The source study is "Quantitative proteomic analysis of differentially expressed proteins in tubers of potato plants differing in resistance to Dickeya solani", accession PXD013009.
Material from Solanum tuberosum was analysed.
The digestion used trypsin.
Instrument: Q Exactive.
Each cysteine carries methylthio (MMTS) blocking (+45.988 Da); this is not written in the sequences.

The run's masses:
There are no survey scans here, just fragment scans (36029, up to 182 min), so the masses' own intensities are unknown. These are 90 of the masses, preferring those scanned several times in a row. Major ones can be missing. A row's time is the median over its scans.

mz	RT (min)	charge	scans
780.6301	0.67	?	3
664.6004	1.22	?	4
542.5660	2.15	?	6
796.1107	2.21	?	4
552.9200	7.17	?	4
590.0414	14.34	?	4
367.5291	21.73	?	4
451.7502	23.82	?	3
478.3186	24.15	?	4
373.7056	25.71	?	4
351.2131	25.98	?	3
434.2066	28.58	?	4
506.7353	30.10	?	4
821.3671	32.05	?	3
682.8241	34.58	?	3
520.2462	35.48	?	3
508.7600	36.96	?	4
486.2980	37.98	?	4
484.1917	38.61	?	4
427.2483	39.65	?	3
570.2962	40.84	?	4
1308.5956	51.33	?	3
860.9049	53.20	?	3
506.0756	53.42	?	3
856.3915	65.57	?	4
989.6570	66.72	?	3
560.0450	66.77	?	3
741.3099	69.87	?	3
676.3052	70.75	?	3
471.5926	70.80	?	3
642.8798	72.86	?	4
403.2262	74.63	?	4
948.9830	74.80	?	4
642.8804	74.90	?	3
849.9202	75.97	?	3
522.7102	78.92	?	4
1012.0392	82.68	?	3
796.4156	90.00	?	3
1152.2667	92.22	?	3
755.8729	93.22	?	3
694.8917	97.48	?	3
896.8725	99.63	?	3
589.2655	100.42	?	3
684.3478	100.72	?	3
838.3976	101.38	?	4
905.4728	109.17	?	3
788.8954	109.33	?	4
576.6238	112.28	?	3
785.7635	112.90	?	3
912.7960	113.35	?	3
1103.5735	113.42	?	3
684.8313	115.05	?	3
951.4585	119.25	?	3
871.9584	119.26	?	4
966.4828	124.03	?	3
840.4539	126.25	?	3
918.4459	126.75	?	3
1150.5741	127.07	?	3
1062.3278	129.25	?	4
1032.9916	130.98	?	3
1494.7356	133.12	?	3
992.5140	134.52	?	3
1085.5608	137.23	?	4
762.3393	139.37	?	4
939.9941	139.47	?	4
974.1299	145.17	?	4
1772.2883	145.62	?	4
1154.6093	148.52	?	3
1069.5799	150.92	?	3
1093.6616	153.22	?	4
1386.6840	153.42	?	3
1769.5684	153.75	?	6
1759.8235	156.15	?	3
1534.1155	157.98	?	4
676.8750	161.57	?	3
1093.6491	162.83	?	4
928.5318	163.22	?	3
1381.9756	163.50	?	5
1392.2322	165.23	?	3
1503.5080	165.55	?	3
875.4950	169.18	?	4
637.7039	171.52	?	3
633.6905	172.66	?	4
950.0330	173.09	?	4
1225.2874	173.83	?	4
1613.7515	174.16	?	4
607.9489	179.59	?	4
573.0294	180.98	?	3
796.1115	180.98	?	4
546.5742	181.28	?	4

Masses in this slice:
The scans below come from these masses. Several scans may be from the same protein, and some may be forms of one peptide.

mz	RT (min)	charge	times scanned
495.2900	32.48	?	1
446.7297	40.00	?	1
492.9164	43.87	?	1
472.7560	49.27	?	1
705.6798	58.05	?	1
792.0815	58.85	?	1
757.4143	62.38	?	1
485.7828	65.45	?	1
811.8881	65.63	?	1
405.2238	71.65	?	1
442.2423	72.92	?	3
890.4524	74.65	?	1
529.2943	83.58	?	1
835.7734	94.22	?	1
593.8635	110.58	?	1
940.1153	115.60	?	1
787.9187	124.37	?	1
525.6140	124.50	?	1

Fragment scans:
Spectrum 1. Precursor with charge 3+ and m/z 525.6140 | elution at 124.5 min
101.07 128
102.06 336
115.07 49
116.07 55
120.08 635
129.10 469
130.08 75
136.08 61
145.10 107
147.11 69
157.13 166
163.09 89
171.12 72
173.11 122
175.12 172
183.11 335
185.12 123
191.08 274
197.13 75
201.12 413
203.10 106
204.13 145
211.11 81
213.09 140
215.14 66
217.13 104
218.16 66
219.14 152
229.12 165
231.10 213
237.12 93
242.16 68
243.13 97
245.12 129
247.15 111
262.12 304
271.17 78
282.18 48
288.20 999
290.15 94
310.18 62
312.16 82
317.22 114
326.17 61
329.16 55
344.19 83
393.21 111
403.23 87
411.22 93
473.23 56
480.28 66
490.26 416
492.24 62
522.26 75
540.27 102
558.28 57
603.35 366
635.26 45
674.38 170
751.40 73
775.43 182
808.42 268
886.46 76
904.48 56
Best hit: EVVTEIETAISDLR [0.99]
Interpreted peaks: a(1) 102.06, y(1) 175.12, a(2) 201.12, internal TE-CO 203.10, b(2)-H2O 211.11, internal EI-CO 215.14, b(2) 229.12, internal TE 231.10, y(4)-NH3 2+ 237.12, internal EI 243.13, y(2)-NH3 271.17, y(2) 288.20, b(3)-H2O 310.18, y(3) 403.23, b(4)-H2O 411.22, y(4) 490.26, b(5)-H2O 540.27, b(5) 558.28, y(5) 603.35, y(6) 674.38, y(7) 775.43, y(8)-H2O 886.46, y(8) 904.48

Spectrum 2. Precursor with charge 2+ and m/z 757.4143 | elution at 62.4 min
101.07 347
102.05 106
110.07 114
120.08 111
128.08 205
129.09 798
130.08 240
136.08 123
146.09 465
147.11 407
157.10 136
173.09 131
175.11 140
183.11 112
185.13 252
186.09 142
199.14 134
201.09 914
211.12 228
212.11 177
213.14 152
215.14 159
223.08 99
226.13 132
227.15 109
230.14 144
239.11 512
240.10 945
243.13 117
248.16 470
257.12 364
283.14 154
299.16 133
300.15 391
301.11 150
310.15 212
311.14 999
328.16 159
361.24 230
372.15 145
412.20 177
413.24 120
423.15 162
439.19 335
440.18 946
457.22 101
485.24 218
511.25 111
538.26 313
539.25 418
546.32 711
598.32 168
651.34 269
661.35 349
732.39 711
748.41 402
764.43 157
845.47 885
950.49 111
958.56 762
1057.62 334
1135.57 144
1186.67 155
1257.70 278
Best hit: QQAEVILADGQITK [0.99]
Interpreted peaks: internal GQ 186.09, internal IT 215.14, b(2)-H2O 239.11, b(2)-NH3 240.10, y(2) 248.16, b(2) 257.12, internal DGQ 301.11, b(3)-H2O 310.15, b(3)-NH3 311.14, b(3) 328.16, y(3) 361.24, internal ADGQ 372.15, internal AEVI 413.24, b(4)-H2O 439.19, b(4)-NH3 440.18, b(5)-H2O 538.26, b(5)-NH3 539.25, y(5) 546.32, b(6)-H2O 651.34, y(6) 661.35, y(7) 732.39, prec-H2O 2+ 748.41, b(7)-H2O 764.43, y(8) 845.47, b(9)-H2O 950.49, y(9) 958.56, y(10) 1057.62, b(11)-H2O 1135.57, y(11) 1186.67, y(12) 1257.70

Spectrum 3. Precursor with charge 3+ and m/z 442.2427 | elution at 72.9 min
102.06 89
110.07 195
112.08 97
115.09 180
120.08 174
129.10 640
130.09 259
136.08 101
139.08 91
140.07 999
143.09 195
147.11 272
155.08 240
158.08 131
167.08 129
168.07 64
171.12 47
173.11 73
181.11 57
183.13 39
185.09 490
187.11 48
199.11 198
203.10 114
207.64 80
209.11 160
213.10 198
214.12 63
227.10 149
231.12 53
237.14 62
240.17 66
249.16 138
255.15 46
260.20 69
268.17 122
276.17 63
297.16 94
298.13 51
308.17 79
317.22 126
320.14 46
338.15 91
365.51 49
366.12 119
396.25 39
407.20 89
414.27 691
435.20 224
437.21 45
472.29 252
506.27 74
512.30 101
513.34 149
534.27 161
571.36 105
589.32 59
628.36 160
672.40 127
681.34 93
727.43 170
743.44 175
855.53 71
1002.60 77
Best hit: FPRAHRINGEK [0.25]; or RNPGLDRVAGNR [0.10]; or another sequence or form [0.65]
The evidence is split between these peptides.
Interpreted peaks (top candidate): Imm-H 110.07, Imm-F 120.08, y(1)-H2O 129.10, y(1)-NH3 130.09, y(1) 147.11, y(10) 2+ 589.32

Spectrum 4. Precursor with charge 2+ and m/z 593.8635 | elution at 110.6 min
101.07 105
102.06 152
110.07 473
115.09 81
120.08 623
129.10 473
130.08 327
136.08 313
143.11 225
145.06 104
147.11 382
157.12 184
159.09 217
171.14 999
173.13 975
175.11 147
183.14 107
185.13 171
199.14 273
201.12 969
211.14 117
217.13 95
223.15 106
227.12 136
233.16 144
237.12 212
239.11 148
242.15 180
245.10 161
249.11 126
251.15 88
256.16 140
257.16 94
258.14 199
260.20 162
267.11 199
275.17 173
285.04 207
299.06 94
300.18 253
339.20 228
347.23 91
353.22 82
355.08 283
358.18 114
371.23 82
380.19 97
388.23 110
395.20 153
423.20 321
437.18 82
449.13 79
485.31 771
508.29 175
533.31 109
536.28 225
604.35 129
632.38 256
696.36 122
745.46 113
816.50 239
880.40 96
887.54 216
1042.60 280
Best hit: SLVAALFPLQK [0.99]
Interpreted peaks: Imm-Q 101.07, Imm-F 120.08, y(1) 147.11, a(2) 173.13, b(2) 201.12, internal VAA 242.15, y(2)-H2O 257.16, y(2)-NH3 258.14, y(2) 275.17, internal PLQ 339.20, b(4)-H2O 353.22, b(4) 371.23, y(4) 485.31, y(5) 632.38, y(6) 745.46, y(7) 816.50, y(8) 887.54

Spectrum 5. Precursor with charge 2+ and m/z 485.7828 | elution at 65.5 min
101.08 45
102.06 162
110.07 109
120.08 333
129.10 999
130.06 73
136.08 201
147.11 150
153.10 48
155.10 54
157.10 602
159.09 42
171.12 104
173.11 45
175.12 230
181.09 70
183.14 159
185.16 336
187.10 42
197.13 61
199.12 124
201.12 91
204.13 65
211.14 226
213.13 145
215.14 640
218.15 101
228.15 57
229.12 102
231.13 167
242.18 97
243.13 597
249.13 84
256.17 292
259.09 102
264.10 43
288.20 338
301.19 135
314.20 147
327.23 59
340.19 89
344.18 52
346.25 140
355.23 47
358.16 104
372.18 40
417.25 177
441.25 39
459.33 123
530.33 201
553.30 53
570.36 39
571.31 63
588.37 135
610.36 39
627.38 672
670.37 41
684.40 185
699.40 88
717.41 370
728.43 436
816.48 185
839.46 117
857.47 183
Best hit: IETPIELR [0.99]
Interpreted peaks: Imm-E 102.06, y(1) 175.12, a(2) 215.14, b(2) 243.13, y(2) 288.20, y(5) 2+ 314.20, internal PIE 340.19, b(3) 344.18, y(3) 417.25, y(4) 530.33, y(5)-NH3 610.36, y(5) 627.38, y(6) 728.43, y(7)-H2O 839.46, y(7) 857.47

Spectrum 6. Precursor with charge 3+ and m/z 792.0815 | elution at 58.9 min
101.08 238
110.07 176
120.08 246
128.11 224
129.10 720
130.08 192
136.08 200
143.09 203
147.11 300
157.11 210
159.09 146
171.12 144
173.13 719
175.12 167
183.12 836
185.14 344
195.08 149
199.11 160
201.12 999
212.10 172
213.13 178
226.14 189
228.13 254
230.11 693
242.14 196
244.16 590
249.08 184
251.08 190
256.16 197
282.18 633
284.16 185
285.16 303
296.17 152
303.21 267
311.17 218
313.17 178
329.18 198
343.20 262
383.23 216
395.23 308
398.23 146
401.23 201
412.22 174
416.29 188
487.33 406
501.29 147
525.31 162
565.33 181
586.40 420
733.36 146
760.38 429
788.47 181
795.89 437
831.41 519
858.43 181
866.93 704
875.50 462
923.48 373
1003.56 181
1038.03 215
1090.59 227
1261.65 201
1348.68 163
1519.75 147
Best hit: VTVTQLAAAGNSGNSQSSDVALRK [0.99]
Interpreted peaks: a(2) 173.13, b(2)-H2O 183.12, b(2) 201.12, internal TQ-H2O 212.10, internal TQ 230.11, b(3)-H2O 282.18, internal VTQ 329.18, internal TQL 343.20, b(4)-H2O 383.23, y(4) 487.33, y(5) 586.40, y(15) 2+ 760.38, y(7) 788.47, y(16) 2+ 795.89, y(17) 2+ 831.41, y(18)-NH3 2+ 858.43, y(18) 2+ 866.93, y(8) 875.50, y(19) 2+ 923.48, y(9) 1003.56, y(21) 2+ 1038.03, y(10) 1090.59, y(12) 1261.65, y(13) 1348.68, y(15) 1519.75

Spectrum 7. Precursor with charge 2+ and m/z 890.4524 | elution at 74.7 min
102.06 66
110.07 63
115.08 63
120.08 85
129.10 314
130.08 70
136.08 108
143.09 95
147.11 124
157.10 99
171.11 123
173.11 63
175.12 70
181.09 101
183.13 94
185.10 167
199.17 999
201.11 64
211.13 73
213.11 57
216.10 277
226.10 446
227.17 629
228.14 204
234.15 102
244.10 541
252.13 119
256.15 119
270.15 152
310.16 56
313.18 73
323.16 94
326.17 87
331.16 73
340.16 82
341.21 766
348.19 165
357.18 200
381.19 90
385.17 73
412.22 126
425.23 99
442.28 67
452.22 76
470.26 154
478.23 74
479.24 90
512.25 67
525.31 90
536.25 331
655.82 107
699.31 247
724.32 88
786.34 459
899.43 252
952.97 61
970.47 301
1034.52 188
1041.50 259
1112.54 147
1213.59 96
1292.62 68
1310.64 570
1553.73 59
Best hit: IINEPTAAALSYGMNSK [0.99]
Interpreted peaks: Imm-E 102.06, Imm-Y 136.08, y(1) 147.11, y(2) 234.15, y(3)-NH3 331.16, y(3) 348.19, internal INE 357.18, internal PTAAA 412.22, b(4) 470.26, y(10)-H2O 2+ 512.25, internal PTAAAL 525.31, y(5) 536.25, y(13) 2+ 655.82, y(6) 699.31, y(7) 786.34, y(8) 899.43, y(9) 970.47, y(10) 1041.50, y(11) 1112.54, y(12) 1213.59, y(13)-H2O 1292.62, y(13) 1310.64, y(15) 1553.73

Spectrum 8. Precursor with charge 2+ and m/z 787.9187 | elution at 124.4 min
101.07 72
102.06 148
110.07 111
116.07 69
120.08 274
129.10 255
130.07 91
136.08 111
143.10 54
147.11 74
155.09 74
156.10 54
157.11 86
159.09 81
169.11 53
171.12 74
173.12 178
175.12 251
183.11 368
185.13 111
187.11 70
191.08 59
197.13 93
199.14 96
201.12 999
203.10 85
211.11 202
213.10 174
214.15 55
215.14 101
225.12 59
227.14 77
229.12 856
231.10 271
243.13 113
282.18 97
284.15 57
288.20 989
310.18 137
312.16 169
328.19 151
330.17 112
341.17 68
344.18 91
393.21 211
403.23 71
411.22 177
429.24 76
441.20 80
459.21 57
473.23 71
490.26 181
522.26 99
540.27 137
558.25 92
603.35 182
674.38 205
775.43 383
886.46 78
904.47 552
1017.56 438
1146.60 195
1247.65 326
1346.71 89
Same neutral mass as scan 1, in a different charge state and at about the same time. The peaks in common include that scan's y(1), y(2), y(3), y(4), y(5), y(6), y(7) and y(8).
Best hit: EVVTEIETAISDLR [0.99]
Interpreted peaks: a(1) 102.06, y(1)-H2O 157.11, y(1) 175.12, internal AI 185.13, a(2) 201.12, internal TE-CO 203.10, b(2) 229.12, internal TE 231.10, y(2) 288.20, b(3)-H2O 310.18, internal VTE-H2O 312.16, b(3) 328.19, internal VTE 330.17, y(3) 403.23, b(4)-H2O 411.22, b(4) 429.24, y(4) 490.26, b(5)-H2O 540.27, y(5) 603.35, y(6) 674.38, y(7) 775.43, y(8)-H2O 886.46, y(8) 904.47, y(9) 1017.56, y(10) 1146.60, y(11) 1247.65, y(12) 1346.71

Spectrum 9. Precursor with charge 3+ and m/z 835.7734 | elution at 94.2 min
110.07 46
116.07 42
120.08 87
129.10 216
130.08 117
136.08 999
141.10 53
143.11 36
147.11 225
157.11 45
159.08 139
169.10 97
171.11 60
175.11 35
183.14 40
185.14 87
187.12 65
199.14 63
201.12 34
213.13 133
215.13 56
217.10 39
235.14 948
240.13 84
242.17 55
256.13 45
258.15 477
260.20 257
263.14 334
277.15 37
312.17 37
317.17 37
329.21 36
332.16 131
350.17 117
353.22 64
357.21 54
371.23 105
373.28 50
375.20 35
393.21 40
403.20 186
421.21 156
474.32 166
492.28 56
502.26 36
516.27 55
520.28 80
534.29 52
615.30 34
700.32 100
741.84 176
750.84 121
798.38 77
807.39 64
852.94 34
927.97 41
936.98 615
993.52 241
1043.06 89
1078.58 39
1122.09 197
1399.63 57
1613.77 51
Best hit: YVSAVLPASTEELRGDEVDTIIK [0.90]
Interpreted peaks: y(1)-H2O 129.10, Imm-Y 136.08, y(1) 147.11, internal PA 169.10, a(2) 235.14, internal PAS 256.13, internal VSA 258.15, y(2) 260.20, b(2) 263.14, b(3)-H2O 332.16, b(3) 350.17, a(4) 393.21, b(4)-H2O 403.20, b(4) 421.21, y(4) 474.32, a(5) 492.28, b(5)-H2O 502.26, b(5) 520.28, y(15) 2+ 852.94, y(17)-H2O 2+ 927.97, y(17) 2+ 936.98, y(18) 2+ 993.52, y(19) 2+ 1043.06, y(20) 2+ 1078.58, y(21) 2+ 1122.09

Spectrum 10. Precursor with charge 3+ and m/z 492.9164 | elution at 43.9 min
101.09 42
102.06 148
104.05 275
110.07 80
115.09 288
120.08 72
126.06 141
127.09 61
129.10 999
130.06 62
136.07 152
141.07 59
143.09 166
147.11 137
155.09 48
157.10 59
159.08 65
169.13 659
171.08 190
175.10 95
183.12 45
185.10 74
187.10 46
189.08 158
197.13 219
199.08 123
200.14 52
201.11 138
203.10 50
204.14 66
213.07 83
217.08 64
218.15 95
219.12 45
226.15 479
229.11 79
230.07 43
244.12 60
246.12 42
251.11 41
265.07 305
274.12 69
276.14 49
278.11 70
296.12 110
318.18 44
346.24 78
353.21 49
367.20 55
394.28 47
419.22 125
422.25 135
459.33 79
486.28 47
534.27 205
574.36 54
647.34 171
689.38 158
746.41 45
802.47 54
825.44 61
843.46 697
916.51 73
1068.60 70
Best hit: AAMGTENIDDIKAK [0.90]
Interpreted peaks: Imm-E 102.06, Imm-M 104.05, a(2) 115.09, y(1)-H2O 129.10, y(2)-H2O 200.14, y(2) 218.15, b(3) 274.12, y(3) 346.24, y(4) 459.33, y(5) 574.36, y(6) 689.38, y(7) 802.47, y(8) 916.51

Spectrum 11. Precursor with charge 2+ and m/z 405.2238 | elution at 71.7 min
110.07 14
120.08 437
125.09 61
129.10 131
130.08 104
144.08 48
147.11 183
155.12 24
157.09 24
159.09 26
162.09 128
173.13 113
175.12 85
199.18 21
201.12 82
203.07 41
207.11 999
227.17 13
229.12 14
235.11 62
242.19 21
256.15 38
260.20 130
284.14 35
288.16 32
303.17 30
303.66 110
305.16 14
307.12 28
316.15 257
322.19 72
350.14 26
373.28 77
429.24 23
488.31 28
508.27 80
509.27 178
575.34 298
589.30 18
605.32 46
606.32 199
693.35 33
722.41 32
Best hit: SFSDLLK [0.95]
Interpreted peaks: Imm-F 120.08, y(1)-H2O 129.10, y(1)-NH3 130.08, y(1) 147.11, internal DL-CO 201.12, internal SD 203.07, a(2) 207.11, internal DL 229.12, b(2) 235.11, y(2)-H2O 242.19, y(2) 260.20, internal SDL 316.15, internal FSD 350.14, y(3) 373.28, internal SDLL 429.24, y(4) 488.31, y(5) 575.34, y(6) 722.41

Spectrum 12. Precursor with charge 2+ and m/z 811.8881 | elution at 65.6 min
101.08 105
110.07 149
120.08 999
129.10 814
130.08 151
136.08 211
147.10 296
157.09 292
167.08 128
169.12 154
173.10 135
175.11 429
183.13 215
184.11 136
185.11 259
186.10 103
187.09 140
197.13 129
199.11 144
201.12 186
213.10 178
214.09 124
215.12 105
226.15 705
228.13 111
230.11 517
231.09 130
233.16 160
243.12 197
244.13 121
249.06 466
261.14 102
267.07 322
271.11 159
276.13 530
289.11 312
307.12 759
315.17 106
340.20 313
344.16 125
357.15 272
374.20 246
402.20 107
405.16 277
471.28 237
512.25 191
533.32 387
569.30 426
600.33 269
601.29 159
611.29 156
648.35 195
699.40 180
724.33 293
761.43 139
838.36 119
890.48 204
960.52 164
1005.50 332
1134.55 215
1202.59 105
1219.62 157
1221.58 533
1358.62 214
Best hit: SSGGLSEDEIDKMVR [0.99]
Interpreted peaks: b(4) 289.11, b(5) 402.20, y(4) 533.32, y(10) 2+ 611.29, y(5) 648.35, y(6) 761.43, y(7) 890.48, y(8) 1005.50, y(9) 1134.55, y(10) 1221.58

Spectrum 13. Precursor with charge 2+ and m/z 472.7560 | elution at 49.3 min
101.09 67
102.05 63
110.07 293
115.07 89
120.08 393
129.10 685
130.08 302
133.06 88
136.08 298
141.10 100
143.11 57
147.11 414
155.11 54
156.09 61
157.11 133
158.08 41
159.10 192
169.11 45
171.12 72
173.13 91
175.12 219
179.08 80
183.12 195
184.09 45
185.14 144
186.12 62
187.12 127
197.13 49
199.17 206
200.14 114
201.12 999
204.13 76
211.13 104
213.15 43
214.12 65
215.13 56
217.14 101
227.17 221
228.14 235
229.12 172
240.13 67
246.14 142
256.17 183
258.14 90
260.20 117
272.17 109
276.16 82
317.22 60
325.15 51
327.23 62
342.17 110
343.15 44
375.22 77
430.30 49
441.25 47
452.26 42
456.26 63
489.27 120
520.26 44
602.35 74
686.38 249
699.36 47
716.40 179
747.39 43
Best hit: DLNINVEK [0.95]
Interpreted peaks: Imm-E 102.05, y(1)-H2O 129.10, y(1)-NH3 130.08, y(1) 147.11, a(2) 201.12, b(2) 229.12, y(2)-H2O 258.14, y(2) 276.16, b(3)-H2O 325.15, internal NIN 342.17, y(3) 375.22, internal NINV 441.25, y(4) 489.27, y(5) 602.35, y(6)-NH3 699.36, y(6) 716.40

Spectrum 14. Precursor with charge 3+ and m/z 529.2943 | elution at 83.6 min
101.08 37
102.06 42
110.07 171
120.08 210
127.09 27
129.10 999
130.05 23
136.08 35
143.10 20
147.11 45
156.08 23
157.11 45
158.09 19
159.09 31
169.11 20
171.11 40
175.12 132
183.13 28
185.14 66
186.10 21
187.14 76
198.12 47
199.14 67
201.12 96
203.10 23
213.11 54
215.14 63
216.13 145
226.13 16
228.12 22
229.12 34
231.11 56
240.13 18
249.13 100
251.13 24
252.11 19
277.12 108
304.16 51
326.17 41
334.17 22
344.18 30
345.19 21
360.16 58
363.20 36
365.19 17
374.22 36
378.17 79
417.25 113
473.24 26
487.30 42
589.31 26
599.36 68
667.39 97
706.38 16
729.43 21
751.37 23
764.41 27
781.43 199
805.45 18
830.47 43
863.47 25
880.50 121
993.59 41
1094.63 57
Best hit: SKFETLVNHLIER [0.99]
Interpreted peaks: Imm-H 110.07, Imm-F 120.08, y(1)-NH3 158.09, y(1) 175.12, b(2)-H2O 198.12, b(2) 216.13, y(2) 304.16, internal ETL-H2O 326.17, internal ETL 344.18, b(3)-H2O 345.19, internal FET-H2O 360.16, b(3) 363.20, internal NHL 365.19, internal FET 378.17, y(3) 417.25, y(5) 667.39, b(6) 706.38, y(6)-NH3 764.41, y(6) 781.43, b(7) 805.45, y(7)-NH3 863.47, y(7) 880.50, y(8) 993.59, y(9) 1094.63

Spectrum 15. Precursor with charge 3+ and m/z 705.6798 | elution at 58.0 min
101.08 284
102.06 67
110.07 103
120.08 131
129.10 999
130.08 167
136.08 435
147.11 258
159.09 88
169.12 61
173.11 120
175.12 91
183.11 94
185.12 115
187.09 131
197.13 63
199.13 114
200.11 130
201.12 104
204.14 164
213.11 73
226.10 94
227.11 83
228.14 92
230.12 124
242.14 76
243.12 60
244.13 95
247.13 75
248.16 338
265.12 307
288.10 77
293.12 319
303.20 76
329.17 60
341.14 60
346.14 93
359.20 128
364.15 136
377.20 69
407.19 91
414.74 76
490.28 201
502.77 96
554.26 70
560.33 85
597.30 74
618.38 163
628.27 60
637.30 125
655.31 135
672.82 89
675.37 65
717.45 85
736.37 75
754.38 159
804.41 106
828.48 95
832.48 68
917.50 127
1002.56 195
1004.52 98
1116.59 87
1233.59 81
Best hit: KYDFTVQNDGDDVKLETK [0.99]
Interpreted peaks: Imm-E 102.06, Imm-F 120.08, y(1)-H2O 129.10, Imm-Y 136.08, y(2) 248.16, y(3) 377.20, b(3) 407.19, y(4) 490.28, y(9) 2+ 502.77, b(4) 554.26, y(5) 618.38, b(5)-H2O 637.30, b(5) 655.31, y(12)-NH3 2+ 672.82, y(6) 717.45, b(6)-H2O 736.37, b(6) 754.38, y(7) 832.48, y(9) 1004.52, y(11) 1233.59
Probably mixed in: YEAQLEDGSLVGK (2+), giving y(2) 204.14, y(3) 303.20, b(3) 364.15, y(7) 675.37, y(8) 804.41, y(9) 917.50, y(11) 1116.59

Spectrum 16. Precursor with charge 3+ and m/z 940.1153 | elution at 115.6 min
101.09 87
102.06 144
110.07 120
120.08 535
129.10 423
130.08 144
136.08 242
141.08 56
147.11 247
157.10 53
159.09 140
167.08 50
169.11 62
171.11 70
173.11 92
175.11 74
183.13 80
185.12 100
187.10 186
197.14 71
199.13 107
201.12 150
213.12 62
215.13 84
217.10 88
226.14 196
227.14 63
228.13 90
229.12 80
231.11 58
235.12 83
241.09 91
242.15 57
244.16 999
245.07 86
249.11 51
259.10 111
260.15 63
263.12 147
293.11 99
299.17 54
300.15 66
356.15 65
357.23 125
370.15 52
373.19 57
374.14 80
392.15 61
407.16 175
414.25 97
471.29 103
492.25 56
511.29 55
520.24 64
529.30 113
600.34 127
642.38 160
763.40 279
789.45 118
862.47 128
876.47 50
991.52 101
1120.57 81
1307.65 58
Best hit: KTLADIFSSGTGEFDEEEVYENIPK [0.99]
Interpreted peaks: Imm-E 102.06, Imm-F 120.08, y(1)-H2O 129.10, Imm-Y 136.08, y(1) 147.11, b(4)-NH3 2+ 199.13, y(2)-NH3 227.14, internal DI 229.12, y(2) 244.16, internal YE 293.11, internal LAD 300.15, internal YEN 407.16, y(4) 471.29, b(5)-H2O 511.29, internal YENI 520.24, b(5) 529.30, y(5) 600.34, b(6) 642.38, y(6) 763.40, b(7) 789.45, y(7) 862.47, b(8) 876.47, y(8) 991.52, y(9) 1120.57, b(13) 1307.65

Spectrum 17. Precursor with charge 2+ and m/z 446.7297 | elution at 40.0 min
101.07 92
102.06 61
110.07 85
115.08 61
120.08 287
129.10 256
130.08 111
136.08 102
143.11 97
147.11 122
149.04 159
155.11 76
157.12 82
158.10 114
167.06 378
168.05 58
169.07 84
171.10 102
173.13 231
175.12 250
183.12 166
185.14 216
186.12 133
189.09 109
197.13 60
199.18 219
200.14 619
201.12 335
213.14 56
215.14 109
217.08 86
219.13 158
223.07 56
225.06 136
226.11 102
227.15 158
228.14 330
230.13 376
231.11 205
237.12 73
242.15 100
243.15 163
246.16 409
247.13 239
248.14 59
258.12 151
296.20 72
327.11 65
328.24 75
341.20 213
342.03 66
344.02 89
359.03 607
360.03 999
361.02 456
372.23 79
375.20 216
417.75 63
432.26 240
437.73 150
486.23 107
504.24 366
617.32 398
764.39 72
Best hit: QFLEEAR [0.99]
Interpreted peaks: Imm-E 102.06, Imm-F 120.08, y(1) 175.12, y(2) 246.16, a(2) 248.14, b(2)-H2O 258.12, y(3) 375.20, prec-H2O 2+ 437.73, y(4)-H2O 486.23, y(4) 504.24, y(5) 617.32, y(6) 764.39

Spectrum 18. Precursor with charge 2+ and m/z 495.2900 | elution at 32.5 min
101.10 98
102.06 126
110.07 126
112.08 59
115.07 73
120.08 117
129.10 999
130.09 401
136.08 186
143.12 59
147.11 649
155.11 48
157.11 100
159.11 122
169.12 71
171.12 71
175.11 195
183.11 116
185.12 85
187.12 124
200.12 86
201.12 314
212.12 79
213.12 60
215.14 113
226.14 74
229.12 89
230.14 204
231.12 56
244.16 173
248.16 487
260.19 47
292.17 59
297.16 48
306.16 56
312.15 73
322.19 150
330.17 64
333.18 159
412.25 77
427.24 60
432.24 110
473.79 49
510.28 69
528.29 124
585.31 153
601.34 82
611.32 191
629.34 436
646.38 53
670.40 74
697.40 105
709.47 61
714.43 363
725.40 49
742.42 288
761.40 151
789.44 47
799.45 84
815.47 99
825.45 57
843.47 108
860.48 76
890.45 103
Best hit: TVEWLLTK [0.25]; or another sequence or form [0.75]
Interpreted peaks: y(1)-H2O 129.10, y(1)-NH3 130.09, y(1) 147.11, b(2) 201.12, y(2) 248.16, b(3)-H2O 312.15, b(3) 330.17, b(5)-H2O 611.32, b(5) 629.34, a(6) 714.43, b(6) 742.42, y(6) 789.44, a(7) 815.47, b(7)-H2O 825.45, b(7) 843.47

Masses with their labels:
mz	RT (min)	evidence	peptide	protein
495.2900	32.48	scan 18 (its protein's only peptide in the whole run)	TVEWLLTK (only a guess)	BRC1A, if the peptide is right (rests on one peptide)
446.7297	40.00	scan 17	QFLEEAR	non-specific serine/threonine protein kinase (M1AK55)
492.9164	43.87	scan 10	AAMGTENIDDIKAK	HSP68
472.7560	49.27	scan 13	DLNINVEK	Protein TIC110, chloroplastic (A0ABQ7TZZ7)
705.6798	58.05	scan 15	KYDFTVQNDGDDVKLETK	FAS1 domain-containing protein (A0ABQ7UBI8)
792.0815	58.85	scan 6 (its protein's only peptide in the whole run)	VTVTQLAAAGNSGNSQSSDVALRK	RRM domain-containing protein (A0ABQ7VLQ6) (rests on one peptide)
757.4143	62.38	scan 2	QQAEVILADGQITK	Protein TIC110, chloroplastic (A0ABQ7TZZ7)
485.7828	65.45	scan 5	IETPIELR	3-hydroxyacyl-[acyl-carrier-protein] dehydratase (A0ABQ7WRH1)
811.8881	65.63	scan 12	SSGGLSEDEIDKMVR	HSP68
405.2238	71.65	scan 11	SFSDLLK	FAS1 domain-containing protein (A0ABQ7UBI8)
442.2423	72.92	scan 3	FPRAHRINGEK (only a guess)	-
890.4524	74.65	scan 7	IINEPTAAALSYGMNSK	HSP68
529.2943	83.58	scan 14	SKFETLVNHLIER	HSP68
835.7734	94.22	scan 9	YVSAVLPASTEELRGDEVDTIIK	Protein TIC110, chloroplastic (A0ABQ7TZZ7)
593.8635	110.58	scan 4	SLVAALFPLQK	non-specific serine/threonine protein kinase (M1AK55)
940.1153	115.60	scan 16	KTLADIFSSGTGEFDEEEVYENIPK	Protein TIC110, chloroplastic (A0ABQ7TZZ7)
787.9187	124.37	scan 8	EVVTEIETAISDLR	HSP68
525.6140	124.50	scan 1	EVVTEIETAISDLR	HSP68

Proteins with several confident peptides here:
- Scans 1, 7, 8, 10, 12 and 14: 5 peptides of Heat shock 70 kDa protein, mitochondrial (HSP68, Q08276). These scans cover residues 223-239, 352-364, 553-567 and 610-637 of its 682 residues.
- Scans 2, 9, 13 and 16: 4 peptides of Protein TIC110, chloroplastic (KY290_038342, A0ABQ7TZZ7). These scans cover residues 188-210, 771-784 and 859-891 of its 1043 residues.
- Scans 4 and 17: 2 peptides of non-specific serine/threonine protein kinase (LOC107057660, M1AK55). These scans cover residues 98-104 and 304-314 of its 487 residues.
- Scans 11 and 15: 2 peptides of FAS1 domain-containing protein (KY290_031621, A0ABQ7UBI8). These scans cover residues 201-207 and 284-301 of its 410 residues.